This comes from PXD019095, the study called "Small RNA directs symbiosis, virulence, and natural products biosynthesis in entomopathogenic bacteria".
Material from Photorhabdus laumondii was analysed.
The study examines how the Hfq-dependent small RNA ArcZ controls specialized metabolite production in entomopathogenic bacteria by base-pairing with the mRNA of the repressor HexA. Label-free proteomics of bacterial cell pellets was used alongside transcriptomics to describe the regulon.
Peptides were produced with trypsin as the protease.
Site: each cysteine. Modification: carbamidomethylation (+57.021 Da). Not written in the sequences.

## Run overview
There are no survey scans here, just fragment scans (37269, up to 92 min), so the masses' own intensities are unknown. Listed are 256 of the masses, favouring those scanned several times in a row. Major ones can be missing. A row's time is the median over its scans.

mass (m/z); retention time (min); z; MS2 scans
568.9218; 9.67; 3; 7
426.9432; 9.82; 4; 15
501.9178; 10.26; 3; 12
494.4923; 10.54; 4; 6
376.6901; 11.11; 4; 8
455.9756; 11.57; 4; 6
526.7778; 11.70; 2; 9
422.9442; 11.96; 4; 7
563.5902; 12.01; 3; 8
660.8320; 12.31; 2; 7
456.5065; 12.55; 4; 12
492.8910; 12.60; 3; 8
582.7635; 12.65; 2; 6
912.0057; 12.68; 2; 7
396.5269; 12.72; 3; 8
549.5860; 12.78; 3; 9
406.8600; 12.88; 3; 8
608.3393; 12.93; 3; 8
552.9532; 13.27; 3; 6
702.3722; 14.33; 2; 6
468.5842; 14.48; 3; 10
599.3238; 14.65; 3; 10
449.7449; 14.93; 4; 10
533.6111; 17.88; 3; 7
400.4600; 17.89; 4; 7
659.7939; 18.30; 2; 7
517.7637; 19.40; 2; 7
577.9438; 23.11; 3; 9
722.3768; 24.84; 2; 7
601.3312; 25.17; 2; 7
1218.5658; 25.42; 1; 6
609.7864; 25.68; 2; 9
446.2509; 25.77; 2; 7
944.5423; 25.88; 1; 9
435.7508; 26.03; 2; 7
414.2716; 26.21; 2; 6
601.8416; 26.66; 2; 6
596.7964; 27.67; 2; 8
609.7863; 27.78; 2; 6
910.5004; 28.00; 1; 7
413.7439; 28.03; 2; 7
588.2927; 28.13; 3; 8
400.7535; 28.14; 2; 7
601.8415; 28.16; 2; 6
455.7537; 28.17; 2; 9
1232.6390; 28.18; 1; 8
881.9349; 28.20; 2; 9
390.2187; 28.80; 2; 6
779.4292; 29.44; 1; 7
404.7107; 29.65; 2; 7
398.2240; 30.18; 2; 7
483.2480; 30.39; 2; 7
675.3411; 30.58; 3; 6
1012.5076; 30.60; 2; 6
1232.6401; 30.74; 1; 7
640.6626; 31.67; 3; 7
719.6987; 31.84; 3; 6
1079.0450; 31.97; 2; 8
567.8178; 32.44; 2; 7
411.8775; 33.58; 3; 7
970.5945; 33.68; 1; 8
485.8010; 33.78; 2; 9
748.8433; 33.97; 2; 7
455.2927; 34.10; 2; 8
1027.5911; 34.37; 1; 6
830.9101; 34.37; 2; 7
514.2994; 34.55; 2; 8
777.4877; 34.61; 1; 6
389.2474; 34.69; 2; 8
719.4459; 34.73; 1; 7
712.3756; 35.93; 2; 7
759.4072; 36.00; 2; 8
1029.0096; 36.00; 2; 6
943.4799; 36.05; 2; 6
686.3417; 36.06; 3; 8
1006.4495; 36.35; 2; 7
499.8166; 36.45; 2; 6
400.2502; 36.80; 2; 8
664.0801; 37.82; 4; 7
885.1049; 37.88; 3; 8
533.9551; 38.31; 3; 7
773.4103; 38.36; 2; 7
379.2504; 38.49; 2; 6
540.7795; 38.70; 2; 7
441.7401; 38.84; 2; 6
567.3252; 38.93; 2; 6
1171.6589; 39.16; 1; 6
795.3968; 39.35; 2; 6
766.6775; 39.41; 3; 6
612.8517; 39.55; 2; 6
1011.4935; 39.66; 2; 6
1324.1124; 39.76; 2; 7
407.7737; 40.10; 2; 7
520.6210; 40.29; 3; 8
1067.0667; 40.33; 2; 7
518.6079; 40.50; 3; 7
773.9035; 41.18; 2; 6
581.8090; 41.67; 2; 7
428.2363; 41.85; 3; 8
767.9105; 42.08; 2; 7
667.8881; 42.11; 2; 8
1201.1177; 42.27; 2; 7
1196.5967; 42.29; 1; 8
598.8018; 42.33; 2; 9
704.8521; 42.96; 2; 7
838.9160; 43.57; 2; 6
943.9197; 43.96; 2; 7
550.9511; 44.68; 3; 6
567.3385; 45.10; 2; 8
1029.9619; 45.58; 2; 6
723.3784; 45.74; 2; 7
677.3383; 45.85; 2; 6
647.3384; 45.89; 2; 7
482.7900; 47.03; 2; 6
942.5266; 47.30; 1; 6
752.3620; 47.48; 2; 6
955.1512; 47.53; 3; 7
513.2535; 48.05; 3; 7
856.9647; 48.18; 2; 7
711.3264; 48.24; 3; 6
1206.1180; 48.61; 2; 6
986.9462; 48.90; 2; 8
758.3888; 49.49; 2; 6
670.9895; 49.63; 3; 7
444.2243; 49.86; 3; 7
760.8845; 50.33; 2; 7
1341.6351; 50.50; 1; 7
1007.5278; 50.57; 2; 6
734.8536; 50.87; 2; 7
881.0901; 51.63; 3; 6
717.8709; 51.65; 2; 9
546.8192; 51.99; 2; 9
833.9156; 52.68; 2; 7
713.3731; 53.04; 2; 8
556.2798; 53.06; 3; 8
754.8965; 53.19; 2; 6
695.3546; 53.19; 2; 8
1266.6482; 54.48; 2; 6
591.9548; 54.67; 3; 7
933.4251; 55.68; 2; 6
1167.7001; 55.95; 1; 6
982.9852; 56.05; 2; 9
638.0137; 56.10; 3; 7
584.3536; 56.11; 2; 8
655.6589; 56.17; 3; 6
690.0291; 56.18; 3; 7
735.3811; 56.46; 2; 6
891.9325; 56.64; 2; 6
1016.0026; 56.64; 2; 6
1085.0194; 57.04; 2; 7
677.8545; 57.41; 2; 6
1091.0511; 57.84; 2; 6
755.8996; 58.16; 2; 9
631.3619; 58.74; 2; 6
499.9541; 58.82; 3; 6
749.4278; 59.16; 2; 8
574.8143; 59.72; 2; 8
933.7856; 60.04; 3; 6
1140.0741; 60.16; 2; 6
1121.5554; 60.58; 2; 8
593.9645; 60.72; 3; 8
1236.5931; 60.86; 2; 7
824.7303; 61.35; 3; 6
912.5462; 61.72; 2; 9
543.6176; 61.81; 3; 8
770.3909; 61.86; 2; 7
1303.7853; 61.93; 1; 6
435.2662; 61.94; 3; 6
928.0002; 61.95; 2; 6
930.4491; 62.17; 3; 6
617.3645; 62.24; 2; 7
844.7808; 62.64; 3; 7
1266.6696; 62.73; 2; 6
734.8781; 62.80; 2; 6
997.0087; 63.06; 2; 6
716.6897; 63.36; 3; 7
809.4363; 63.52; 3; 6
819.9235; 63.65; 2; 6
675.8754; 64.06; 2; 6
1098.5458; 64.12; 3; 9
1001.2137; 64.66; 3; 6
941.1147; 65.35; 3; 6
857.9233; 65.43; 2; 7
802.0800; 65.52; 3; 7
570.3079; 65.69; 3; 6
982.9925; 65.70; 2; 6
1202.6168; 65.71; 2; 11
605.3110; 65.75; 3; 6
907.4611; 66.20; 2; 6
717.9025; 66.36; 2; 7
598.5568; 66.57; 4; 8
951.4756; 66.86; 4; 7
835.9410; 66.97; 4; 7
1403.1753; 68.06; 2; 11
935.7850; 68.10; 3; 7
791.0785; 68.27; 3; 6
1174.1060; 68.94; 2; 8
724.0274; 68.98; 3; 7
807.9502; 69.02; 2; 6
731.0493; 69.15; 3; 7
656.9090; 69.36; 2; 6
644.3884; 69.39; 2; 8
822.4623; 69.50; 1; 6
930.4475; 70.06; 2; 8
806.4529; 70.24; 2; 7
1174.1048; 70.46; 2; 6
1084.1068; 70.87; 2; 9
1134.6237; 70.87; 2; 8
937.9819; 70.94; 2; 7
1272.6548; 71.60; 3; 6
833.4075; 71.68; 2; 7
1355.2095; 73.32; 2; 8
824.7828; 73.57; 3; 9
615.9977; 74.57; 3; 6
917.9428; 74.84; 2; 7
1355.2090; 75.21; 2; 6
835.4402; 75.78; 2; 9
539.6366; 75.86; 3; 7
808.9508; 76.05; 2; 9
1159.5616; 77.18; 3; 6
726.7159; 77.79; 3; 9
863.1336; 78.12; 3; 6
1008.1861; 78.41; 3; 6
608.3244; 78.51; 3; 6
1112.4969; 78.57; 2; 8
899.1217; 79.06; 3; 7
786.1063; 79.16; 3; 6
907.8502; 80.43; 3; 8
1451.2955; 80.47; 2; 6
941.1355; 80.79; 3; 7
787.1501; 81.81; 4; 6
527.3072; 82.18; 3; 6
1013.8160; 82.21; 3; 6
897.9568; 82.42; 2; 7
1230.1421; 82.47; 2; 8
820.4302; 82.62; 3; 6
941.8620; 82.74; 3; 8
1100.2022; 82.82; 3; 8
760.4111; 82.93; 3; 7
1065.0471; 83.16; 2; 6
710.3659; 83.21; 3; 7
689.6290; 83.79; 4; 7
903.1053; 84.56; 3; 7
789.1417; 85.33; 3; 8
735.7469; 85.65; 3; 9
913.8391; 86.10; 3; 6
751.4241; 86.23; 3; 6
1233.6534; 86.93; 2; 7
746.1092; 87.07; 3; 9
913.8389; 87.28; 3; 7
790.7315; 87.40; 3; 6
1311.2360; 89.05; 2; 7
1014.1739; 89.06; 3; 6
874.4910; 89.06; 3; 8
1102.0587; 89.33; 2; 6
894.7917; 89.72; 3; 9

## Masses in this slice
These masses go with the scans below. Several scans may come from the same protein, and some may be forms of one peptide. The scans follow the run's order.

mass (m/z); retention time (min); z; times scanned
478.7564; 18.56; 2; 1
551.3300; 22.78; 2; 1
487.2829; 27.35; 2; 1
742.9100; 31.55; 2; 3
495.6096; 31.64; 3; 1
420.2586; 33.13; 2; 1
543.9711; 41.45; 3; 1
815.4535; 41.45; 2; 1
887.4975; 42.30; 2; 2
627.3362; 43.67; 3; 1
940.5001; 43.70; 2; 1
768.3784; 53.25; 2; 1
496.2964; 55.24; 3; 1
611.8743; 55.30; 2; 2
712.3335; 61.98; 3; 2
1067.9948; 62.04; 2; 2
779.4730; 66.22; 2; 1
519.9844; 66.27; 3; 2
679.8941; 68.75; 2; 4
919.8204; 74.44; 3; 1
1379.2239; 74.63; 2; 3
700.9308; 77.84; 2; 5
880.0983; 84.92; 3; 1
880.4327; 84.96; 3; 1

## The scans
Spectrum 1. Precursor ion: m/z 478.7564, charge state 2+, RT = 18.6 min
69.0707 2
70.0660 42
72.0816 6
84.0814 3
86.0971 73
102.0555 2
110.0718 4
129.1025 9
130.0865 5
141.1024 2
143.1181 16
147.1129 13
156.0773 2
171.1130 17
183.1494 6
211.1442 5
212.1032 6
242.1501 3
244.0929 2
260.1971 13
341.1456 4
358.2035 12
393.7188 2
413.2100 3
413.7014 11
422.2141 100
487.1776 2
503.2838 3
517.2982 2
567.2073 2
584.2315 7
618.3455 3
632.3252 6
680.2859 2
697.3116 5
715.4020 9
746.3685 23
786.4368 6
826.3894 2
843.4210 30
Interpreted peaks: y1 at 147.1129, y2 at 260.1971, y4 at 503.2838, y5 at 632.3252, y6 at 746.3685, y7 at 843.4210, y7++ at 422.2141, b2 at 211.1442, b6 at 697.3116, y1-H2O at 129.1025, y1-NH3 at 130.0865, y7-NH3 at 826.3894, y7-H2O++ at 413.2100, y7-NH3++ at 413.7014, b6-NH3 at 680.2859, a2 at 183.1494, internal PN at 212.1032, internal NE at 244.0929, internal PNE at 341.1456, internal NENE at 487.1776, internal PNENE at 584.2315, imm(P) at 70.0660, imm(K-NH3) at 84.0814, imm(L/I) at 86.0971, imm(E) at 102.0555
Assignment: IPNENELK (0.99)
Protein: NAD(P)H dehydrogenase (quinone) (plu1964, Q7N5I5)
Likely interfering peptide: AVAPTLQEK, charge 2, m/z 478.77; its peaks: b2 at 171.1130, b3 at 242.1501, y4 at 517.2982, y5 at 618.3455, y6 at 715.4020, y7 at 786.4368

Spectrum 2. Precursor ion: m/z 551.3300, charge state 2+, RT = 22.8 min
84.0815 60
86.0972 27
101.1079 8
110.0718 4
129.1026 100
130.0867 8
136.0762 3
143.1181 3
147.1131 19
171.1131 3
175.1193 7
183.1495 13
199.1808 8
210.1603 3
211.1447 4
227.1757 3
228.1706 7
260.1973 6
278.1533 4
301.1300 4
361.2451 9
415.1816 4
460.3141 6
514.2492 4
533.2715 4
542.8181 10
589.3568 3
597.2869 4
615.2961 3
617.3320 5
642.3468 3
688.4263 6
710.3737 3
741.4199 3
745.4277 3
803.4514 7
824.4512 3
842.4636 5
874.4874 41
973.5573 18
Interpreted peaks: y1 at 147.1131, y2 at 260.1973, y3 at 361.2451, y4 at 460.3141, y5 at 589.3568, y6 at 688.4263, y7 at 803.4514, y8 at 874.4874, y9 at 973.5573, b2 at 228.1706, b6 at 642.3468, b7 at 741.4199, b8 at 842.4636, y1-H2O at 129.1026, y1-NH3 at 130.0867, b2-H2O at 210.1603, b2-NH3 at 211.1447, b8-H2O at 824.4512, a1 at 101.1079, prec-NH3++ at 542.8181, internal VA-CO at 143.1181, internal VA at 171.1131, internal ADVE at 415.1816, imm(K-NH3) at 84.0815, imm(L/I) at 86.0972
Assignment: KVADVEVTIK (0.99)
Protein: NAD(P)H dehydrogenase (quinone) (plu1964, Q7N5I5)

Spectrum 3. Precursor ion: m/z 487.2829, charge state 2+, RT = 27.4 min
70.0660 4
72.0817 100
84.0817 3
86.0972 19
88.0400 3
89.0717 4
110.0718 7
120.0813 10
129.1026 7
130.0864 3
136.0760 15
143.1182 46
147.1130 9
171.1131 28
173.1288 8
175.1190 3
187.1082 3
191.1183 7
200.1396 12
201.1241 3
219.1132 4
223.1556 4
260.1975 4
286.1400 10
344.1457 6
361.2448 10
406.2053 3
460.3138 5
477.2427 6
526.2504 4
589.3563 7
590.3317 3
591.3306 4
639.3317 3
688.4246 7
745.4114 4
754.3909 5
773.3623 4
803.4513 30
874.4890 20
Relative to scan 2, the neutral mass is about 128.09 Da lighter. Recurring here: that scan's y1, y2, y3, y4, y5, y6, y7 and y8.
Interpreted peaks: y1 at 147.1130, y2 at 260.1975, y3 at 361.2448, y4 at 460.3138, y5 at 589.3563, y6 at 688.4246, y7 at 803.4513, y8 at 874.4890, b2 at 171.1131, b3 at 286.1400, y1-H2O at 129.1026, y1-NH3 at 130.0864, a2 at 143.1182, internal VT-CO at 173.1288, internal VT at 201.1241, internal DVE at 344.1457, imm(V) at 72.0817, imm(K-NH3) at 84.0817, imm(L/I) at 86.0972, imm(D) at 88.0400
Assignment: VADVEVTIK (0.99)
Protein: NAD(P)H dehydrogenase (quinone) (plu1964, Q7N5I5)

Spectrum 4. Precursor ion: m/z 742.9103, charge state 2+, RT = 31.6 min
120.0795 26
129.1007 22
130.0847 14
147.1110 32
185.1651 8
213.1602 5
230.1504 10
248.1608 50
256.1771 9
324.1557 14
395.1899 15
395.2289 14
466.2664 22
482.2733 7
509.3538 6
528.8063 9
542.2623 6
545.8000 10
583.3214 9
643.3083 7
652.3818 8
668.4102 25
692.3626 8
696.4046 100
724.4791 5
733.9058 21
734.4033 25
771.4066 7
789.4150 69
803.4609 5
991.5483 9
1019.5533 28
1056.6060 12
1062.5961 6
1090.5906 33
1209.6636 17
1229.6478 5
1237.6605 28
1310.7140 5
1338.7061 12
Interpreted peaks: y1 at 147.1110, y2 at 248.1608, y3 at 395.2289, y4 at 466.2664, y6 at 692.3626, y7 at 789.4150, y11 at 1229.6478, b2 at 256.1771, b4 at 482.2733, b5 at 583.3214, b6 at 696.4046, b9 at 1019.5533, b10 at 1090.5906, b10++ at 545.8000, b11 at 1237.6605, b12 at 1338.7061, y1-H2O at 129.1007, y1-NH3 at 130.0847, y2-H2O at 230.1504, y7-H2O at 771.4066, a6 at 668.4102, a9 at 991.5483, a10 at 1062.5961, a11 at 1209.6636, a12 at 1310.7140, prec-H2O++ at 733.9058, prec-NH3++ at 734.4033, internal PPE at 324.1557, internal PPEA at 395.1899, internal PPEAF at 542.2623, internal PPEAFT at 643.3083, imm(F) at 120.0795
Assignment: RVPETIPPEAFTK (0.99)
Protein: NAD(P)H dehydrogenase (quinone) (plu1964, Q7N5I5)

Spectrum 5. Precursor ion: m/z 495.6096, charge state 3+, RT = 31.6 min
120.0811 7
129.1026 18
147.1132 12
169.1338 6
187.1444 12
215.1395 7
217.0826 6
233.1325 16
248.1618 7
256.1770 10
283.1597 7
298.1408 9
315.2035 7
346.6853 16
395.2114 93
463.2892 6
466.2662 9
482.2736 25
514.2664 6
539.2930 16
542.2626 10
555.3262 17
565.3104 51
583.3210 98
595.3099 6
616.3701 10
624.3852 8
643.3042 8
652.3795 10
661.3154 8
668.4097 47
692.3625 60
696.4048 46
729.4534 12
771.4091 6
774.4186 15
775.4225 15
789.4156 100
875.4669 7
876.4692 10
The same neutral mass as scan 4, in a different charge state and at about the same time. Recurring here: scan 4's b4, b5, b6, y1, y2, y4, y6 and y7.
Interpreted peaks: y1 at 147.1132, y2 at 248.1618, y4 at 466.2662, y5 at 595.3099, y6 at 692.3625, y6++ at 346.6853, y7 at 789.4156, y7++ at 395.2114, b2 at 256.1770, b4 at 482.2736, b5 at 583.3210, b6 at 696.4048, y1-H2O at 129.1026, y7-H2O at 771.4091, b2-NH3++ at 120.0811, b5-H2O at 565.3104, b5-H2O++ at 283.1597, a5 at 555.3262, a6 at 668.4097, internal TI-CO at 187.1444, internal TI at 215.1395, internal PEA at 298.1408, internal PPEAF at 542.2626, internal PPEAFT at 643.3042
Assignment: RVPETIPPEAFTK (0.99)
Protein: NAD(P)H dehydrogenase (quinone) (plu1964, Q7N5I5)

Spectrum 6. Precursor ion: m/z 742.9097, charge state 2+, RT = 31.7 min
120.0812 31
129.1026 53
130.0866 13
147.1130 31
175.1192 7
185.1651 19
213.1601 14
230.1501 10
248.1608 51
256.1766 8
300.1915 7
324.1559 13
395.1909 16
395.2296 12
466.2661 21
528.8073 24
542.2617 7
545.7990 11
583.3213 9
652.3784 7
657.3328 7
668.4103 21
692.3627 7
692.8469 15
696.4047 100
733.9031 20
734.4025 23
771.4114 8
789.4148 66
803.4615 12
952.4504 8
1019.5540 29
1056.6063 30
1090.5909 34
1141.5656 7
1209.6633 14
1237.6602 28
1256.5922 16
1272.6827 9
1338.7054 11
Same precursor as scan 4 and at about the same time. Recurring here: scan 4's b11, b12, y1, y2, y3, y4, y6 and y7.
Interpreted peaks: y1 at 147.1130, y2 at 248.1608, y3 at 395.2296, y4 at 466.2661, y6 at 692.3627, y7 at 789.4148, b2 at 256.1766, b5 at 583.3213, b6 at 696.4047, b9 at 1019.5540, b10 at 1090.5909, b10++ at 545.7990, b11 at 1237.6602, b12 at 1338.7054, y1-H2O at 129.1026, y1-NH3 at 130.0866, y2-H2O at 230.1501, y7-H2O at 771.4114, a6 at 668.4103, a11 at 1209.6633, prec-H2O++ at 733.9031, prec-NH3++ at 734.4025, internal PPE at 324.1559, internal PPEA at 395.1909, internal PPEAF at 542.2617, imm(F) at 120.0812
Assignment: RVPETIPPEAFTK (0.99)
Protein: NAD(P)H dehydrogenase (quinone) (plu1964, Q7N5I5)

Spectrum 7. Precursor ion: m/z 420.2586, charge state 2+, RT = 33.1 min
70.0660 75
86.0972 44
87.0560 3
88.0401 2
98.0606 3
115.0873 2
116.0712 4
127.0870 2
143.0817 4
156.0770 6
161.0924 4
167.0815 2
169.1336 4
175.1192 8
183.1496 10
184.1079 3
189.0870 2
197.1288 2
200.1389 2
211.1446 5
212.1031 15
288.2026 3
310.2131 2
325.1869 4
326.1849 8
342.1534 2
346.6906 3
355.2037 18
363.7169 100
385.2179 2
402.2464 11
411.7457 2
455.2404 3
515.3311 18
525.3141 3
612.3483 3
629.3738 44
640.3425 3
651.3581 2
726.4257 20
Interpreted peaks: y1 at 175.1192, y2 at 288.2026, y3 at 402.2464, y4 at 515.3311, y5 at 629.3738, y6 at 726.4257, y6++ at 363.7169, b2 at 211.1446, b3 at 325.1869, y3-NH3 at 385.2179, y5-NH3 at 612.3483, y6-NH3++ at 355.2037, a2 at 183.1496, prec-NH3++ at 411.7457, internal PN-CO at 184.1079, internal PN at 212.1031, imm(P) at 70.0660, imm(L/I) at 86.0972, imm(N) at 87.0560
Assignment: LPNINIR (0.99)
Protein: Glyoxylate/hydroxypyruvate reductase A (ghrA, Q7N571)

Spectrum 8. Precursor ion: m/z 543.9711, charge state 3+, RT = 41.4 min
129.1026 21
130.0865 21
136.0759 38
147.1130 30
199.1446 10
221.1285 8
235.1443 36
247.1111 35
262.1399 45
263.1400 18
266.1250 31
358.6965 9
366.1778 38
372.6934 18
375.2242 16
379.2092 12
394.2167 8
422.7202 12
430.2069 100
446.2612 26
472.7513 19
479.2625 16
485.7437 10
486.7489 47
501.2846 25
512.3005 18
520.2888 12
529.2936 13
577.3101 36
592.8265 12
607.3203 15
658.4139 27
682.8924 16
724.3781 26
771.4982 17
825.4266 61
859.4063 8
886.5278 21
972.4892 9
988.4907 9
Interpreted peaks: y1 at 147.1130, y2 at 262.1399, y3 at 375.2242, y4 at 446.2612, y6 at 658.4139, y7 at 771.4982, y8 at 886.5278, y9++ at 512.3005, y12++ at 682.8924, y13+++ at 501.2846, b3 at 266.1250, b4 at 379.2092, b6 at 607.3203, b7++ at 372.6934, b8 at 859.4063, b8++ at 430.2069, b9 at 972.4892, b9++ at 486.7489, b11++ at 592.8265, y1-H2O at 129.1026, y1-NH3 at 130.0865, internal VEH at 366.1778, internal HLVE at 479.2625
Assignment: GAHLVEHDLLVAIDK (0.99)
Protein: Glyoxylate/hydroxypyruvate reductase A (ghrA, Q7N571)
Likely interfering peptide: VYTFGPTFR, charge 2, m/z 544.28; its peaks: b2 at 263.1400, y4 at 520.2888, y5 at 577.3101, y6 at 724.3781, y7 at 825.4266, y8 at 988.4907

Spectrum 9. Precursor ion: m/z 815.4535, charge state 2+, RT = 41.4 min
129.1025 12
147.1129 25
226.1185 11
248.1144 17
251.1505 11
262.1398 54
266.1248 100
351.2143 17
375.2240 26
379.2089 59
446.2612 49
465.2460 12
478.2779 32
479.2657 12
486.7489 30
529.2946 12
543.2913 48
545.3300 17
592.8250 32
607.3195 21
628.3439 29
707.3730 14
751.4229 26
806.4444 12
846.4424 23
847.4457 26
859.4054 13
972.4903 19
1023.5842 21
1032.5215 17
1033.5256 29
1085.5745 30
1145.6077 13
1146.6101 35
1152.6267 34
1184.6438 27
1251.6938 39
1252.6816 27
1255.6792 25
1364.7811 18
The same neutral mass as scan 8, in a different charge state and at about the same time. Recurring here: scan 8's b8, b9, b9++, b11++, y1, y2, y3 and y4.
Interpreted peaks: y1 at 147.1129, y2 at 262.1398, y3 at 375.2240, y4 at 446.2612, y5 at 545.3300, y9 at 1023.5842, y10 at 1152.6267, y11 at 1251.6938, y12 at 1364.7811, y13++ at 751.4229, b3 at 266.1248, b4 at 379.2089, b5 at 478.2779, b6 at 607.3195, b8 at 859.4054, b9 at 972.4903, b9++ at 486.7489, b10 at 1085.5745, b10++ at 543.2913, b11 at 1184.6438, b11++ at 592.8250, b12 at 1255.6792, b12++ at 628.3439, y1-H2O at 129.1025, b3-H2O at 248.1144, a4 at 351.2143, prec-H2O++ at 806.4444, internal HL at 251.1505, internal HLVE at 479.2657, y11 isotope at 1252.6816
Assignment: GAHLVEHDLLVAIDK (0.99)
Protein: Glyoxylate/hydroxypyruvate reductase A (ghrA, Q7N571)

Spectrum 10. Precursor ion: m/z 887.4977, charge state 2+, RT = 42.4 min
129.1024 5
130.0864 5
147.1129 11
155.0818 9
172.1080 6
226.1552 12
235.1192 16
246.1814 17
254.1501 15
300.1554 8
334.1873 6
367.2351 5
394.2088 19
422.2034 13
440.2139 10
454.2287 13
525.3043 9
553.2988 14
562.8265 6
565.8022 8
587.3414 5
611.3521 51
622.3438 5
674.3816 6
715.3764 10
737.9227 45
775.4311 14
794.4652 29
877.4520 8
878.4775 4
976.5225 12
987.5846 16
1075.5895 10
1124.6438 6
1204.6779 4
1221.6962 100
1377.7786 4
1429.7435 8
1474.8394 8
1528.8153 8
Interpreted peaks: -
Assignment: no confident match

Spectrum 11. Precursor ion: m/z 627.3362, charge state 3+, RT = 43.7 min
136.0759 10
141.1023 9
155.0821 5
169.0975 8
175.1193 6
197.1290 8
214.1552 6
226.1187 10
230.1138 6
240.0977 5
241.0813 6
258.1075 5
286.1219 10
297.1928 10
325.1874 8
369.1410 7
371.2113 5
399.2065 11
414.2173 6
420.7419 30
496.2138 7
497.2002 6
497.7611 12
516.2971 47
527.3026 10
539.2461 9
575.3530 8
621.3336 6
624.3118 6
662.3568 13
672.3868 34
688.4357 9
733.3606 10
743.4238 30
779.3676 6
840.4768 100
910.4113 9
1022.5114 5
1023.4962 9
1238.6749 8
Interpreted peaks: y1 at 175.1193, y4 at 516.2971, y6 at 672.3868, y7 at 743.4238, y8 at 840.4768, y8++ at 420.7419, y12 at 1238.6749, b2 at 258.1075, b2-H2O at 240.0977, b2-NH3 at 241.0813, b3-NH3 at 369.1410, b4-H2O at 496.2138, b4-NH3 at 497.2002, b5-H2O at 624.3118, b7-NH3 at 779.3676, b8-NH3 at 910.4113, b9-H2O at 1022.5114, b9-NH3 at 1023.4962, a2 at 230.1138, prec-H2O+++ at 621.3336, internal PA-CO at 141.1023, internal PG at 155.0821, internal PA at 169.0975, internal VP at 197.1290, internal PAG at 226.1187, internal PGM at 286.1219, internal PAGV at 325.1874, internal PGML at 399.2065, internal KPGM at 414.2173
Assignment: QEQQKPGMLPAGVPLMR (0.90)
Protein: Glyoxylate/hydroxypyruvate reductase A (ghrA, Q7N571)

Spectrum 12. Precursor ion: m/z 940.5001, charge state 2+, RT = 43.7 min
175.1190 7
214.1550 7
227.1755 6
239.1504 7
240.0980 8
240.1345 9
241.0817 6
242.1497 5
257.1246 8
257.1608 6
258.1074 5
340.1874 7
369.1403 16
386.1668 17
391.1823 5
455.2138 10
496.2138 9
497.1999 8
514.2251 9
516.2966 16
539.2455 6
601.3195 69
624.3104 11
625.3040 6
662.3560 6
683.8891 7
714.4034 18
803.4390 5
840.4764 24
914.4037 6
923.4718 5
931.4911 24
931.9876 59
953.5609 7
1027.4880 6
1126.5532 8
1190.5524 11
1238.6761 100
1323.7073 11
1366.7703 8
Same neutral mass as scan 11, in a different charge state and at about the same time. Shared peaks include scan 11's b2, y1, y4, y8 and y12.
Interpreted peaks: y1 at 175.1190, y4 at 516.2966, y8 at 840.4764, y9 at 953.5609, y12 at 1238.6761, y13 at 1366.7703, y13++ at 683.8891, b2 at 258.1074, b3 at 386.1668, b4 at 514.2251, y15-NH3++ at 803.4390, b2-H2O at 240.0980, b2-NH3 at 241.0817, b3-NH3 at 369.1403, b4-H2O at 496.2138, b4-NH3 at 497.1999, b5-H2O at 624.3104, b8-H2O++ at 455.2138, prec-H2O++ at 931.4911, prec-NH3++ at 931.9876, internal QQ at 257.1246, internal QK at 257.1608, b5-H2O isotope at 625.3040
Assignment: QEQQKPGMLPAGVPLMR (0.99)
Protein: Glyoxylate/hydroxypyruvate reductase A (ghrA, Q7N571)

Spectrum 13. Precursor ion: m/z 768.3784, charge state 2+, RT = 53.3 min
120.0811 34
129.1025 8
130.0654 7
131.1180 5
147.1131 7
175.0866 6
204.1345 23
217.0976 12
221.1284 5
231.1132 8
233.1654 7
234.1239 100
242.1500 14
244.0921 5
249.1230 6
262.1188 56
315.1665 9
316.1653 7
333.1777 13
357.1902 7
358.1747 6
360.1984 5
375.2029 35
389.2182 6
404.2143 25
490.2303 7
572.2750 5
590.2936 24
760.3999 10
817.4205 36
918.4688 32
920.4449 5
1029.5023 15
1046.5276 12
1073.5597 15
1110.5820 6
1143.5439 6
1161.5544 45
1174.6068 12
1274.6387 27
Interpreted peaks: y1 at 147.1131, y2 at 204.1345, y3 at 333.1777, y4 at 404.2143, y5 at 590.2936, y7 at 760.3999, y8 at 817.4205, y9 at 918.4688, y10 at 1046.5276, y11 at 1161.5544, y12 at 1274.6387, b2 at 262.1188, b3 at 375.2029, b4 at 490.2303, y1-H2O at 129.1025, y3-H2O at 315.1665, y10-NH3 at 1029.5023, y11-H2O at 1143.5439, b3-H2O at 357.1902, b3-NH3 at 358.1747, a2 at 234.1239, internal DQ at 244.0921, imm(F) at 120.0811
Assignment: NFLDQTGGLWAEGK (0.99)
Protein: NAD(P)H dehydrogenase (quinone) (plu1964, Q7N5I5)

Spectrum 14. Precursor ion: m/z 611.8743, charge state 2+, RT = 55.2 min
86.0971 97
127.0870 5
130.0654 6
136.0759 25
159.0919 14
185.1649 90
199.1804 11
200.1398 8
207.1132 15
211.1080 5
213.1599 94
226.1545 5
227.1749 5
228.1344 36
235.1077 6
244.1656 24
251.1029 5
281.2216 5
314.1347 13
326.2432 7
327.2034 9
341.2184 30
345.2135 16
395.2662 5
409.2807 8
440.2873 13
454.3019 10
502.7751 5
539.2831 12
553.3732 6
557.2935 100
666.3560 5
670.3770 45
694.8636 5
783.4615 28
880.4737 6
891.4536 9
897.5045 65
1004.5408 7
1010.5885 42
Interpreted peaks: y2 at 244.1656, y3 at 345.2135, y5 at 557.2935, y6 at 670.3770, y7 at 783.4615, y8 at 897.5045, y9 at 1010.5885, b2 at 213.1599, b3 at 326.2432, b4 at 440.2873, b5 at 553.3732, y2-H2O at 226.1545, y3-H2O at 327.2034, y5-H2O at 539.2831, y8-NH3 at 880.4737, a2 at 185.1649, internal LI-CO at 199.1804, internal IN-CO at 200.1398, internal LI at 227.1749, internal IN at 228.1344, internal PDT at 314.1347, internal LIN at 341.2184, internal LINL at 454.3019, imm(L/I) at 86.0971
Assignment: VLINLLPDTPK (0.99)
Protein: Glyoxylate/hydroxypyruvate reductase A (ghrA, Q7N571)

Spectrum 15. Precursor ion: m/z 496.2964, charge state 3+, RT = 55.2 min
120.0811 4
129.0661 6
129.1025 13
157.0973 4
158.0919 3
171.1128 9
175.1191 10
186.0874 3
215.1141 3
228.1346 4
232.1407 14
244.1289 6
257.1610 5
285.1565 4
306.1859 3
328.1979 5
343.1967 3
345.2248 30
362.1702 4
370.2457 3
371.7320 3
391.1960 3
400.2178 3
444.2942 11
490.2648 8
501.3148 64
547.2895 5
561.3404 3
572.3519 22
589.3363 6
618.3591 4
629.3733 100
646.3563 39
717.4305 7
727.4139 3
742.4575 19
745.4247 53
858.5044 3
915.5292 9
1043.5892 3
Interpreted peaks: y1 at 175.1191, y2 at 232.1407, y3 at 345.2248, y4 at 444.2942, y5 at 501.3148, y6 at 572.3519, y7 at 629.3733, y8 at 742.4575, y8++ at 371.7320, b2 at 244.1289, b3 at 391.1960, b4 at 490.2648, b5 at 589.3363, b6 at 646.3563, b7 at 745.4247, b8 at 858.5044, b9 at 915.5292, b11 at 1043.5892, y1-NH3 at 158.0919, y2-NH3 at 215.1141, y3-NH3 at 328.1979, b7-H2O at 727.4139, a5 at 561.3404, a6 at 618.3591, a7 at 717.4305, internal GA at 129.0661, internal VG-CO at 129.1025, internal VG at 157.0973, internal LG at 171.1128, internal GAG at 186.0874, internal AGV at 228.1346, internal GAGV at 285.1565, internal DFV at 362.1702, imm(F) at 120.0811
Assignment: KDFVVGVLGAGVLGR (0.99)
Protein: Glyoxylate/hydroxypyruvate reductase A (ghrA, Q7N571)

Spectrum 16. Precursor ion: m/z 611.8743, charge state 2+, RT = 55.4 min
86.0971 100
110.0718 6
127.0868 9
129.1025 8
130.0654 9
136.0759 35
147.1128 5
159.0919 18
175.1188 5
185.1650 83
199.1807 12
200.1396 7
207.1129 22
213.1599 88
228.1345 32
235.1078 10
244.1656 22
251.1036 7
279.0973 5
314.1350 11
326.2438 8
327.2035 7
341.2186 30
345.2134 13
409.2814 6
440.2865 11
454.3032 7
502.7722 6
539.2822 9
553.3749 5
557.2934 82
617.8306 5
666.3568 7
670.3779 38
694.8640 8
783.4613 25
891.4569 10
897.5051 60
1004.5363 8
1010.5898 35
The same precursor as scan 14 and at about the same time. Shared peaks include that scan's b5, y2, y3, y5, y6, y7, y8 and y9.
Interpreted peaks: y1 at 147.1128, y2 at 244.1656, y3 at 345.2134, y5 at 557.2934, y6 at 670.3779, y7 at 783.4613, y8 at 897.5051, y9 at 1010.5898, b2 at 213.1599, b3 at 326.2438, b4 at 440.2865, b5 at 553.3749, y1-H2O at 129.1025, y3-H2O at 327.2035, y5-H2O at 539.2822, a2 at 185.1650, internal IN-CO at 200.1396, internal IN at 228.1345, internal PDT at 314.1350, internal LIN at 341.2186, internal LINL at 454.3032, imm(L/I) at 86.0971
Assignment: VLINLLPDTPK (0.99)
Protein: Glyoxylate/hydroxypyruvate reductase A (ghrA, Q7N571)

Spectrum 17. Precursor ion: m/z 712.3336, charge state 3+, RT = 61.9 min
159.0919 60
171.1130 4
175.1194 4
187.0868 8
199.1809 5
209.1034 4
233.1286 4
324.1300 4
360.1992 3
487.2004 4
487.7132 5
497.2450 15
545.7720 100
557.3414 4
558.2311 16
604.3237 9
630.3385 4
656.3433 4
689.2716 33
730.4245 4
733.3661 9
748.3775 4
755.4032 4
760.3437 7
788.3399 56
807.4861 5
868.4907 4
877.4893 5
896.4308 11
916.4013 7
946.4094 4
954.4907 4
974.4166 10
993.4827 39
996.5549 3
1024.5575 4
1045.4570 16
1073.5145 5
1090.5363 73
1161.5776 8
Interpreted peaks: y1 at 175.1194, y3 at 360.1992, y5 at 604.3237, y6 at 733.3661, y7 at 896.4308, y8 at 993.4827, y8++ at 497.2450, y9 at 1090.5363, y9++ at 545.7720, y10 at 1161.5776, b2 at 209.1034, b3 at 324.1300, b5 at 558.2311, b6 at 689.2716, b7 at 788.3399, b8 at 974.4166, b8++ at 487.7132, b9 at 1045.4570, y9-NH3 at 1073.5145, a7 at 760.3437, imm(W) at 159.0919
Assignment: HADYAMVWAPPYEMLANR (0.99)
Protein: Glyoxylate/hydroxypyruvate reductase A (ghrA, Q7N571)

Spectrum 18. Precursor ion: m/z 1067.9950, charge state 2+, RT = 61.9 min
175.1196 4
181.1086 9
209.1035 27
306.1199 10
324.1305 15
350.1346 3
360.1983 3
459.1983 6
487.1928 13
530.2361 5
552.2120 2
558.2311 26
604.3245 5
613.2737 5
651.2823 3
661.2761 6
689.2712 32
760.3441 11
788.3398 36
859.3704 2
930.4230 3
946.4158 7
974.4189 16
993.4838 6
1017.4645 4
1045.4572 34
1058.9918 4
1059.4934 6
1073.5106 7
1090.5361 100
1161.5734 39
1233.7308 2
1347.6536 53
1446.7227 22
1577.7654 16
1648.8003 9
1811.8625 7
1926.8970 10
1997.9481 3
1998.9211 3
Same neutral mass as scan 17, in a different charge state and at about the same time. Shared peaks include that scan's b8, b9, y1, y3, y5, y8, y9 and y10.
Interpreted peaks: y1 at 175.1196, y3 at 360.1983, y5 at 604.3245, y8 at 993.4838, y9 at 1090.5361, y10 at 1161.5734, y11 at 1347.6536, y12 at 1446.7227, y13 at 1577.7654, y14 at 1648.8003, y15 at 1811.8625, y16 at 1926.8970, b2 at 209.1035, b3 at 324.1305, b4 at 487.1928, b5 at 558.2311, b6 at 689.2712, b7 at 788.3398, b8 at 974.4189, b9 at 1045.4572, y9-NH3 at 1073.5106, b3-H2O at 306.1199, a2 at 181.1086, a4 at 459.1983, a5 at 530.2361, a6 at 661.2761, a7 at 760.3441, a8 at 946.4158, a9 at 1017.4645, prec-H2O++ at 1058.9918, internal ADY at 350.1346, prec-H2O++ isotope at 1059.4934
Assignment: HADYAMVWAPPYEMLANR (0.99)
Protein: Glyoxylate/hydroxypyruvate reductase A (ghrA, Q7N571)

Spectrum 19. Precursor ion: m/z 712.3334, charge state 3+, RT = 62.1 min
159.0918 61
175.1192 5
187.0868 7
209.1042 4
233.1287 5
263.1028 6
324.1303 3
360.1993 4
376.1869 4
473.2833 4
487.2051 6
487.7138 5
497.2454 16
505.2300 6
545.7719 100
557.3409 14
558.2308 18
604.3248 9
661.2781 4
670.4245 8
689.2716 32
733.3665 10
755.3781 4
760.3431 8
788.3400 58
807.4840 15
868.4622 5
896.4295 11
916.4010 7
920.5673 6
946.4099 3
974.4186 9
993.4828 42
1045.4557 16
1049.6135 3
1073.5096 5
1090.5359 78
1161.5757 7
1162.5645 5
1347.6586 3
The same precursor as scan 17 and at about the same time. Shared peaks include scan 17's y5, y6, y7, y8, y8++, y9, y9++ and y10.
Interpreted peaks: y1 at 175.1192, y3 at 360.1993, y4 at 473.2833, y5 at 604.3248, y6 at 733.3665, y7 at 896.4295, y8 at 993.4828, y8++ at 497.2454, y9 at 1090.5359, y9++ at 545.7719, y10 at 1161.5757, y11 at 1347.6586, b2 at 209.1042, b3 at 324.1303, b5 at 558.2308, b6 at 689.2716, b7 at 788.3400, b8 at 974.4186, b8++ at 487.7138, b9 at 1045.4557, y9-NH3 at 1073.5096, a6 at 661.2781, a7 at 760.3431, imm(W) at 159.0918, y10 isotope at 1162.5645
Assignment: HADYAMVWAPPYEMLANR (0.99)
Protein: Glyoxylate/hydroxypyruvate reductase A (ghrA, Q7N571)

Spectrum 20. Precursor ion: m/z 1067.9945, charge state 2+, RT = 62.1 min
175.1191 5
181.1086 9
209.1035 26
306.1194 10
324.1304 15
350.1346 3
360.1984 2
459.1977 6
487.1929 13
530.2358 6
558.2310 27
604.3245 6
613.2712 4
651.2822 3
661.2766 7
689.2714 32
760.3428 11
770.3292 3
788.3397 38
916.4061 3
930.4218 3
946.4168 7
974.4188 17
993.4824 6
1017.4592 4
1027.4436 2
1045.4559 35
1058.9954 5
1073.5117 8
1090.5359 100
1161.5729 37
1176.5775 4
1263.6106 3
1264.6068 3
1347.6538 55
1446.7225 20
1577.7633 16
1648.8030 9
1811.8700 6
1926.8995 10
Same precursor as scan 18 and at about the same time. Shared peaks include scan 18's y9, y10, y11, y12, y13, y14, y15 and y16.
Interpreted peaks: y1 at 175.1191, y3 at 360.1984, y5 at 604.3245, y8 at 993.4824, y9 at 1090.5359, y10 at 1161.5729, y11 at 1347.6538, y12 at 1446.7225, y13 at 1577.7633, y14 at 1648.8030, y15 at 1811.8700, y16 at 1926.8995, b2 at 209.1035, b3 at 324.1304, b4 at 487.1929, b5 at 558.2310, b6 at 689.2714, b7 at 788.3397, b8 at 974.4188, b9 at 1045.4559, y9-NH3 at 1073.5117, b3-H2O at 306.1194, b7-H2O at 770.3292, b9-H2O at 1027.4436, a2 at 181.1086, a4 at 459.1977, a5 at 530.2358, a6 at 661.2766, a7 at 760.3428, a8 at 946.4168, a9 at 1017.4592, prec-H2O++ at 1058.9954, internal ADY at 350.1346
Assignment: HADYAMVWAPPYEMLANR (0.99)
Protein: Glyoxylate/hydroxypyruvate reductase A (ghrA, Q7N571)

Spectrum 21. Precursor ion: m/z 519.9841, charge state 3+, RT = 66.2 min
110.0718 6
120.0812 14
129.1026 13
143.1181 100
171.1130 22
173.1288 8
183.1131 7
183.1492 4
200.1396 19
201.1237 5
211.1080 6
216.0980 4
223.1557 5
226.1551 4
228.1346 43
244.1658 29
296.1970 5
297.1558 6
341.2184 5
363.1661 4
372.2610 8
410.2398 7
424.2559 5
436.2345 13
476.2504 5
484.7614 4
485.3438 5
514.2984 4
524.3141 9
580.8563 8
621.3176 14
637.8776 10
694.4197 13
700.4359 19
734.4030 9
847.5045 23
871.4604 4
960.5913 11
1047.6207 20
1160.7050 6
Interpreted peaks: y2 at 244.1658, y3 at 372.2610, y4 at 485.3438, y6 at 700.4359, y7 at 847.5045, y7++ at 424.2559, y8 at 960.5913, y9 at 1047.6207, y9++ at 524.3141, y10 at 1160.7050, y10++ at 580.8563, y11++ at 637.8776, y12++ at 694.4197, b2 at 171.1130, y1-H2O at 129.1026, y2-H2O at 226.1551, a2 at 143.1181, internal LS-CO at 173.1288, internal LS-H2O at 183.1131, internal LN-CO at 200.1396, internal LS at 201.1237, internal SQ at 216.0980, internal LN at 228.1346, internal ILN at 341.2184, internal FSQ at 363.1661, internal LFSQ at 476.2504, imm(F) at 120.0812
Assignment: GILNLSLFSQLKPK (0.99)
Protein: Glyoxylate/hydroxypyruvate reductase A (ghrA, Q7N571)

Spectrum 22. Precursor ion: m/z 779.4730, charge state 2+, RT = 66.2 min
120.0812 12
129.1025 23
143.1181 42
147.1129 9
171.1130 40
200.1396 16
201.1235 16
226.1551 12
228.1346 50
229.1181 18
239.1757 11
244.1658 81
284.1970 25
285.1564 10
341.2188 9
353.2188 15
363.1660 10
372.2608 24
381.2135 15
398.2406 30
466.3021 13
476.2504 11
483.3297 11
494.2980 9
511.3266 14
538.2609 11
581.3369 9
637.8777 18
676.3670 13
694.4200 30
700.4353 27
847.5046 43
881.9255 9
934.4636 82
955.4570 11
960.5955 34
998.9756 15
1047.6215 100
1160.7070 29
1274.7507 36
Same neutral mass as scan 21, in a different charge state and at about the same time. Recurring here: that scan's y3, y6, y7, y8, y9, y10, y11++ and y12++.
Interpreted peaks: y1 at 147.1129, y2 at 244.1658, y3 at 372.2608, y6 at 700.4353, y7 at 847.5046, y8 at 960.5955, y9 at 1047.6215, y10 at 1160.7070, y11 at 1274.7507, y11++ at 637.8777, y12++ at 694.4200, b2 at 171.1130, b3 at 284.1970, b4 at 398.2406, b5 at 511.3266, y1-H2O at 129.1025, y2-H2O at 226.1551, b4-NH3 at 381.2135, b5-NH3 at 494.2980, a2 at 143.1181, a5 at 483.3297, internal LN-CO at 200.1396, internal LS at 201.1235, internal LN at 228.1346, internal ILN at 341.2188, internal FSQ at 363.1660, internal LFSQ at 476.2504, imm(F) at 120.0812
Assignment: GILNLSLFSQLKPK (0.99)
Protein: Glyoxylate/hydroxypyruvate reductase A (ghrA, Q7N571)

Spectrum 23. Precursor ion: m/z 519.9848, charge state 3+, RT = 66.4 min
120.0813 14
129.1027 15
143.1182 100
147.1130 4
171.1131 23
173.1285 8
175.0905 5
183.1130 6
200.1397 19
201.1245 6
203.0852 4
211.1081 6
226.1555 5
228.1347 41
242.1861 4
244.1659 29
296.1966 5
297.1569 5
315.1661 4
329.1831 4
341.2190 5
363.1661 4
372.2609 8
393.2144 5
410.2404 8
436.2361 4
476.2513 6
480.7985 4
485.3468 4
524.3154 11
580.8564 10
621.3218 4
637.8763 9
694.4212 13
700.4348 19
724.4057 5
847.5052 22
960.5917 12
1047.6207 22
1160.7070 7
Same neutral mass as scan 22, in a different charge state and at about the same time. Recurring here: that scan's y3, y6, y7, y8, y9, y10, y11++ and y12++.
Interpreted peaks: y1 at 147.1130, y2 at 244.1659, y3 at 372.2609, y4 at 485.3468, y6 at 700.4348, y7 at 847.5052, y8 at 960.5917, y8++ at 480.7985, y9 at 1047.6207, y9++ at 524.3154, y10 at 1160.7070, y10++ at 580.8564, y11++ at 637.8763, y12++ at 694.4212, b2 at 171.1131, y1-H2O at 129.1027, y2-H2O at 226.1555, a2 at 143.1182, internal LS-CO at 173.1285, internal LS-H2O at 183.1130, internal LN-CO at 200.1397, internal LS at 201.1245, internal LN at 228.1347, internal LK at 242.1861, internal NLS-H2O at 297.1569, internal NLS at 315.1661, internal SQL at 329.1831, internal ILN at 341.2190, internal FSQ at 363.1661, internal LFSQ at 476.2513, imm(F) at 120.0813
Assignment: GILNLSLFSQLKPK (0.99)
Protein: Glyoxylate/hydroxypyruvate reductase A (ghrA, Q7N571)

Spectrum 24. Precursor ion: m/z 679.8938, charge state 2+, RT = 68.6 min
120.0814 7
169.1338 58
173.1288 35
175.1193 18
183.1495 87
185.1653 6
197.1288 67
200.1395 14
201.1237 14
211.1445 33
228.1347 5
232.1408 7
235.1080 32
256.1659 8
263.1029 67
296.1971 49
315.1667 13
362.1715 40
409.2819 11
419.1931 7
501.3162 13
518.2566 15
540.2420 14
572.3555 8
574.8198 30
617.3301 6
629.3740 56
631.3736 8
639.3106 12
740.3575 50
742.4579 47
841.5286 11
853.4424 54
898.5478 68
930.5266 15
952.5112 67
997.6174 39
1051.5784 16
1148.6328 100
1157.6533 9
Against scan 15, the neutral mass is about 128.09 Da lighter. The peaks in common include scan 15's y1, y2, y5, y6, y7 and y8. Moved by the same mass: that scan's b3 to 263.1029 (b2 here), b4 to 362.1715 (b3 here), b6 to 518.2566 (b5 here), b7 to 617.3301 (b6 here).
Interpreted peaks: y1 at 175.1193, y2 at 232.1408, y5 at 501.3162, y6 at 572.3555, y7 at 629.3740, y8 at 742.4579, y9 at 841.5286, y10 at 898.5478, y11 at 997.6174, b2 at 263.1029, b3 at 362.1715, b5 at 518.2566, b6 at 617.3301, a2 at 235.1080, internal AGV at 228.1347, internal VVG at 256.1659, imm(F) at 120.0814
Assignment: DFVVGVLGAGVLGR (0.99)
Protein: Glyoxylate/hydroxypyruvate reductase A (ghrA, Q7N571)
Likely interfering peptide: TVNIDALINSLGK, charge 2, m/z 679.39; its peaks: b2 at 201.1237, b3 at 315.1667, y6 at 631.3736, y9 at 930.5266, y11 at 1157.6533

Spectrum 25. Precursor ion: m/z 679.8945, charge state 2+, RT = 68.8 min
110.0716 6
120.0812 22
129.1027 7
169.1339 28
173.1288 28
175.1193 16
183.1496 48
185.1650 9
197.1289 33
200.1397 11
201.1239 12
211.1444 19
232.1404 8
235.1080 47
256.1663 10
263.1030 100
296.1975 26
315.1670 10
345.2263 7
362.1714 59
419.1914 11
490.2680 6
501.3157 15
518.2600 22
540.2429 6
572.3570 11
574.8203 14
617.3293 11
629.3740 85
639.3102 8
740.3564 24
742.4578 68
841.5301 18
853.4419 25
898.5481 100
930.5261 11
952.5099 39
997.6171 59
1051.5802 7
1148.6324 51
The same precursor as scan 24 and at about the same time. Shared peaks include scan 24's y2, y5, y6, y7, y8, y9, y10 and y11.
Interpreted peaks: y1 at 175.1193, y2 at 232.1404, y3 at 345.2263, y5 at 501.3157, y6 at 572.3570, y7 at 629.3740, y8 at 742.4578, y9 at 841.5301, y10 at 898.5481, y11 at 997.6171, b2 at 263.1030, b3 at 362.1714, b5 at 518.2600, b6 at 617.3293, a2 at 235.1080, a5 at 490.2680, internal VVG at 256.1663, imm(F) at 120.0812
Assignment: DFVVGVLGAGVLGR (0.99)
Protein: Glyoxylate/hydroxypyruvate reductase A (ghrA, Q7N571)

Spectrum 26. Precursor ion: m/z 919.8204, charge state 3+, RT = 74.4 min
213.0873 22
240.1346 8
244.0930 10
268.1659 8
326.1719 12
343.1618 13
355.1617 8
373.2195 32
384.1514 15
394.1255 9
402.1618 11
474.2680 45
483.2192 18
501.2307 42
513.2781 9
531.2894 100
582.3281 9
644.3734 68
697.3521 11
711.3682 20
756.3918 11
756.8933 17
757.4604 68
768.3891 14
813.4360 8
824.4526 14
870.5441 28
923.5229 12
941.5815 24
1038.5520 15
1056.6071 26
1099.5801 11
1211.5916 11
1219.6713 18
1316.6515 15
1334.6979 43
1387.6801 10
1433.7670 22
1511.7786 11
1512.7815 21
Interpreted peaks: y3 at 373.2195, y4 at 474.2680, y5 at 531.2894, y6 at 644.3734, y7 at 757.4604, y8 at 870.5441, y9 at 941.5815, y10 at 1056.6071, y11 at 1219.6713, y12 at 1334.6979, y13 at 1433.7670, b3 at 343.1618, b5 at 501.2307, b7 at 697.3521, b8 at 768.3891, b12 at 1211.5916, y5-H2O at 513.2781, b5-H2O at 483.2192, internal DQ at 244.0930, internal APV at 268.1659, internal DYD at 394.1255, internal DQSA at 402.1618, internal PVASVQ at 582.3281
Assignment: VDQSAPVASVQELVDYDAIIIGTPTR (0.99)
Protein: NAD(P)H dehydrogenase (quinone) (plu1964, Q7N5I5)

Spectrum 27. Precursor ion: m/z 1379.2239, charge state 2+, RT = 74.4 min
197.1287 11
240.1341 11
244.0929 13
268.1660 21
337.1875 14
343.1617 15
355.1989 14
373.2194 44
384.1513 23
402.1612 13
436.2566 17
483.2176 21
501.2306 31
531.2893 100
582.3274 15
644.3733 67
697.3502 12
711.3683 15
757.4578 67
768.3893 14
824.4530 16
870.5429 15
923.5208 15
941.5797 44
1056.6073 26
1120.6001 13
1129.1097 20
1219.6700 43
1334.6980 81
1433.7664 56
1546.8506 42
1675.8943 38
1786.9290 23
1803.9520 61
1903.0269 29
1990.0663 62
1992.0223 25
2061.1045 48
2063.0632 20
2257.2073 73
Same neutral mass as scan 26, at another charge and at about the same time. Recurring here: scan 26's y6, y7, y8, y9, y10, y11, y12 and y13.
Interpreted peaks: y3 at 373.2194, y5 at 531.2893, y6 at 644.3733, y7 at 757.4578, y8 at 870.5429, y9 at 941.5797, y10 at 1056.6073, y11 at 1219.6700, y12 at 1334.6980, y13 at 1433.7664, y14 at 1546.8506, y15 at 1675.8943, y16 at 1803.9520, y17 at 1903.0269, y18 at 1990.0663, y19 at 2061.1045, y21 at 2257.2073, y21++ at 1129.1097, b3 at 343.1617, b5 at 501.2306, b7 at 697.3502, b8 at 768.3893, y16-NH3 at 1786.9290, y21-NH3++ at 1120.6001, b5-H2O at 483.2176, internal PV at 197.1287, internal DQ at 244.0929, internal APV at 268.1660, internal SAPV at 355.1989, internal DQSA at 402.1612, internal PVASVQ at 582.3274
Assignment: VDQSAPVASVQELVDYDAIIIGTPTR (0.99)
Protein: NAD(P)H dehydrogenase (quinone) (plu1964, Q7N5I5)

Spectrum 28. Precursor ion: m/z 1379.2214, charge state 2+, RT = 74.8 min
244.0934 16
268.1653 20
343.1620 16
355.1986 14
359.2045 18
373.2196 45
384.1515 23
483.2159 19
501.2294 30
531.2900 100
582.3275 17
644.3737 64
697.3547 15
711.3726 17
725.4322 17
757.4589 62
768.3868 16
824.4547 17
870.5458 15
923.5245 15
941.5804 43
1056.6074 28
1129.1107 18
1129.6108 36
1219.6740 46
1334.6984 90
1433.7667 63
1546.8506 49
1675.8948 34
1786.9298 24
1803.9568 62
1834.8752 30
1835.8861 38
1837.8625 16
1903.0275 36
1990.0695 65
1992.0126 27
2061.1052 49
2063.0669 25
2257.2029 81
Same precursor as scan 27 and at about the same time. The peaks in common include scan 27's y14, y15, y16, y17, y18, y19, y21 and y21++.
Interpreted peaks: y3 at 373.2196, y5 at 531.2900, y6 at 644.3737, y7 at 757.4589, y8 at 870.5458, y9 at 941.5804, y10 at 1056.6074, y11 at 1219.6740, y12 at 1334.6984, y13 at 1433.7667, y14 at 1546.8506, y15 at 1675.8948, y16 at 1803.9568, y17 at 1903.0275, y18 at 1990.0695, y19 at 2061.1052, y21 at 2257.2029, y21++ at 1129.1107, b3 at 343.1620, b5 at 501.2294, b7 at 697.3547, b8 at 768.3868, y16-NH3 at 1786.9298, b5-H2O at 483.2159, internal DQ at 244.0934, internal APV at 268.1653, internal SAPV at 355.1986, internal PVASVQ at 582.3275, y21++ isotope at 1129.6108
Assignment: VDQSAPVASVQELVDYDAIIIGTPTR (0.99)
Protein: NAD(P)H dehydrogenase (quinone) (plu1964, Q7N5I5)

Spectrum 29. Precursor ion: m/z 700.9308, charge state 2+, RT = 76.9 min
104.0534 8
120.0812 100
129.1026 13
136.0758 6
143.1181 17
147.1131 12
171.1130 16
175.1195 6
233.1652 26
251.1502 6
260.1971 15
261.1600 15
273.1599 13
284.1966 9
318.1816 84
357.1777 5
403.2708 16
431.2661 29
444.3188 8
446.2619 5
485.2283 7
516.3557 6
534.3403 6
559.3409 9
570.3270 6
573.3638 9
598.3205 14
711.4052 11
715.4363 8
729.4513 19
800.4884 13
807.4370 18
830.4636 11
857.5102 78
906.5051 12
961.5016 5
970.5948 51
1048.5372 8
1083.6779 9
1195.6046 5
Interpreted peaks: y1 at 147.1131, y2 at 260.1971, y4 at 444.3188, y5 at 573.3638, y8 at 800.4884, y9 at 857.5102, y10 at 970.5948, y11 at 1083.6779, b2 at 171.1130, b3 at 318.1816, b4 at 431.2661, y1-H2O at 129.1026, a2 at 143.1181, a4 at 403.2708, internal IF-CO at 233.1652, internal IF at 261.1600, internal ILG at 284.1966, internal AGVE at 357.1777, imm(F) at 120.0812
Assignment: GIFILGAGVEAILK (0.99)
Protein: Glyoxylate/hydroxypyruvate reductase A (ghrA, Q7N571)
Likely interfering peptide: HIVIATDGVFSMDGVIADLK, charge 3, m/z 701.04; its peaks: b2 at 251.1502, y4 at 446.2619, b5 at 534.3403, y5 at 559.3409, y7 at 715.4363, b8 at 807.4370, y8 at 830.4636, b9 at 906.5051, y9 at 961.5016, y10 at 1048.5372, y11 at 1195.6046

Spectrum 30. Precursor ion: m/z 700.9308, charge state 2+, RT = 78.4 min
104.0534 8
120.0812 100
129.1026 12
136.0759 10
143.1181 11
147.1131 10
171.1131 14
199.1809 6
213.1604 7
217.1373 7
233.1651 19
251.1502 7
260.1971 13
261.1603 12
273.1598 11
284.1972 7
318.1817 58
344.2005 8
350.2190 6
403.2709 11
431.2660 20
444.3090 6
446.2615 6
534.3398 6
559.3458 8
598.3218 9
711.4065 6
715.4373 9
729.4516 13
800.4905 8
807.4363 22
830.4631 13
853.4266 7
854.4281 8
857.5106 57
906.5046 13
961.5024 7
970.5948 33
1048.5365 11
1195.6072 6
Same precursor as scan 29. The peaks in common include that scan's b2, b3, b4, y1, y2, y8, y9 and y10.
Interpreted peaks: y1 at 147.1131, y2 at 260.1971, y8 at 800.4905, y9 at 857.5106, y10 at 970.5948, b2 at 171.1131, b3 at 318.1817, b4 at 431.2660, y1-H2O at 129.1026, a2 at 143.1181, a4 at 403.2709, internal IF-CO at 233.1651, internal IF at 261.1603, internal ILG at 284.1972, imm(F) at 120.0812
Assignment: GIFILGAGVEAILK (0.99)
Protein: Glyoxylate/hydroxypyruvate reductase A (ghrA, Q7N571)
Likely interfering peptide: HIVIATDGVFSMDGVIADLK, charge 3, m/z 701.04; its peaks: b2 at 251.1502, b3 at 350.2190, y4 at 446.2615, b5 at 534.3398, y5 at 559.3458, y7 at 715.4373, b8 at 807.4363, y8 at 830.4631, b9 at 906.5046, y9 at 961.5024, y10 at 1048.5365, y11 at 1195.6072

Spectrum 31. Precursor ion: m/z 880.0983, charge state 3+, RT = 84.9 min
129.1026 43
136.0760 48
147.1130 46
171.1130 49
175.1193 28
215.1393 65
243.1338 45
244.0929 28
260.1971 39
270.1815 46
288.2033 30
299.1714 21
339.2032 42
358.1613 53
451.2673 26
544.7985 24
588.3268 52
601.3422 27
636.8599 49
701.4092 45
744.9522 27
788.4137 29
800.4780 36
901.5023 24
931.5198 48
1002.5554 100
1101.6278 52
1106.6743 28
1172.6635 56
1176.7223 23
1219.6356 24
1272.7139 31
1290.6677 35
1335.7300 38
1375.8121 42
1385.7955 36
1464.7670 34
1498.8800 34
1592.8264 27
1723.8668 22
Interpreted peaks: y1 at 175.1193, y2 at 288.2033, y3 at 451.2673, y4 at 588.3268, y5 at 701.4092, y6 at 800.4780, y7 at 931.5198, y8 at 1002.5554, y9 at 1101.6278, y10 at 1172.6635, y11 at 1335.7300, y12 at 1464.7670, y13 at 1592.8264, y14 at 1723.8668, b2 at 243.1338, b3 at 358.1613, a2 at 215.1393, internal GL at 171.1130, internal DAG at 244.0929, internal GLQ at 299.1714, imm(Y) at 136.0760
Assignment: LEDAGMGLQMQEYAVAMVLHYLR (0.99)
Protein: Glyoxylate/hydroxypyruvate reductase A (ghrA, Q7N571)

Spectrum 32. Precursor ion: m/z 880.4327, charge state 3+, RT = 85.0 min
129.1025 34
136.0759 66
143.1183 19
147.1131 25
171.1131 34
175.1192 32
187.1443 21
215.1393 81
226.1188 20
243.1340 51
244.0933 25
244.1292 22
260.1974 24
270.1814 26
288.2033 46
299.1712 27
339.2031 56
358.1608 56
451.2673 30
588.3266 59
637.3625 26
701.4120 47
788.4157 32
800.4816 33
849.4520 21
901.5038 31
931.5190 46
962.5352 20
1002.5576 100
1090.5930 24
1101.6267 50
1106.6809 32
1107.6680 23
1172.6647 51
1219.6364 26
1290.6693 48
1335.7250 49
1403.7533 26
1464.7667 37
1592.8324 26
Interpreted peaks: -
Assignment: unknown

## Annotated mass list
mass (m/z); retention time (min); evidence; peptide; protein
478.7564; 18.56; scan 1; IPNENELK; plu1964
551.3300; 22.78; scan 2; KVADVEVTIK; plu1964
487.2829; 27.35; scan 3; VADVEVTIK; plu1964
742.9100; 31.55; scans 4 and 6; RVPETIPPEAFTK; plu1964
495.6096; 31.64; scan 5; RVPETIPPEAFTK; plu1964
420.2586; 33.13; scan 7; LPNINIR; ghrA
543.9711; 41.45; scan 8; GAHLVEHDLLVAIDK; ghrA
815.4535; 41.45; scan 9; GAHLVEHDLLVAIDK; ghrA
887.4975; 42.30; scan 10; unassigned; -
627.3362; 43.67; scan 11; QEQQKPGMLPAGVPLMR; ghrA
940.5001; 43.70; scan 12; QEQQKPGMLPAGVPLMR; ghrA
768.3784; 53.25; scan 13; NFLDQTGGLWAEGK; plu1964
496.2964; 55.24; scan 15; KDFVVGVLGAGVLGR; ghrA
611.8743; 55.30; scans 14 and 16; VLINLLPDTPK; ghrA
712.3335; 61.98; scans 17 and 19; HADYAMVWAPPYEMLANR; ghrA
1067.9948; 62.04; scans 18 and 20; HADYAMVWAPPYEMLANR; ghrA
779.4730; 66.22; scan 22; GILNLSLFSQLKPK; ghrA
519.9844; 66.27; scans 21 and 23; GILNLSLFSQLKPK; ghrA
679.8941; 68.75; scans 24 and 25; DFVVGVLGAGVLGR; ghrA
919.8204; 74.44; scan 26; VDQSAPVASVQELVDYDAIIIGTPTR; plu1964
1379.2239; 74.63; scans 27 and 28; VDQSAPVASVQELVDYDAIIIGTPTR; plu1964
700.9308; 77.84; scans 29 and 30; GIFILGAGVEAILK; ghrA
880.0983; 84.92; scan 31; LEDAGMGLQMQEYAVAMVLHYLR; ghrA
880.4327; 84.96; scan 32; unassigned; -

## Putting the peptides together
- Scans 1, 2, 3, 4, 5, 6, 13, 26, 27 and 28: 6 peptides of NAD(P)H dehydrogenase (quinone) (plu1964, Q7N5I5). These scans cover residues 28-50, 55-80, 90-103 and 174-181 of its 199 residues.
- Scans 7, 8, 9, 11, 12, 14, 15, 16, 17, 18, 19, 20, 21, 22, 23, 24, 25, 29, 30 and 31: 10 peptides of Glyoxylate/hydroxypyruvate reductase A (ghrA, Q7N571). These scans cover residues 23-29, 38-55, 60-113, 136-150, 194-204, 207-220 and 229-243 of its 313 residues.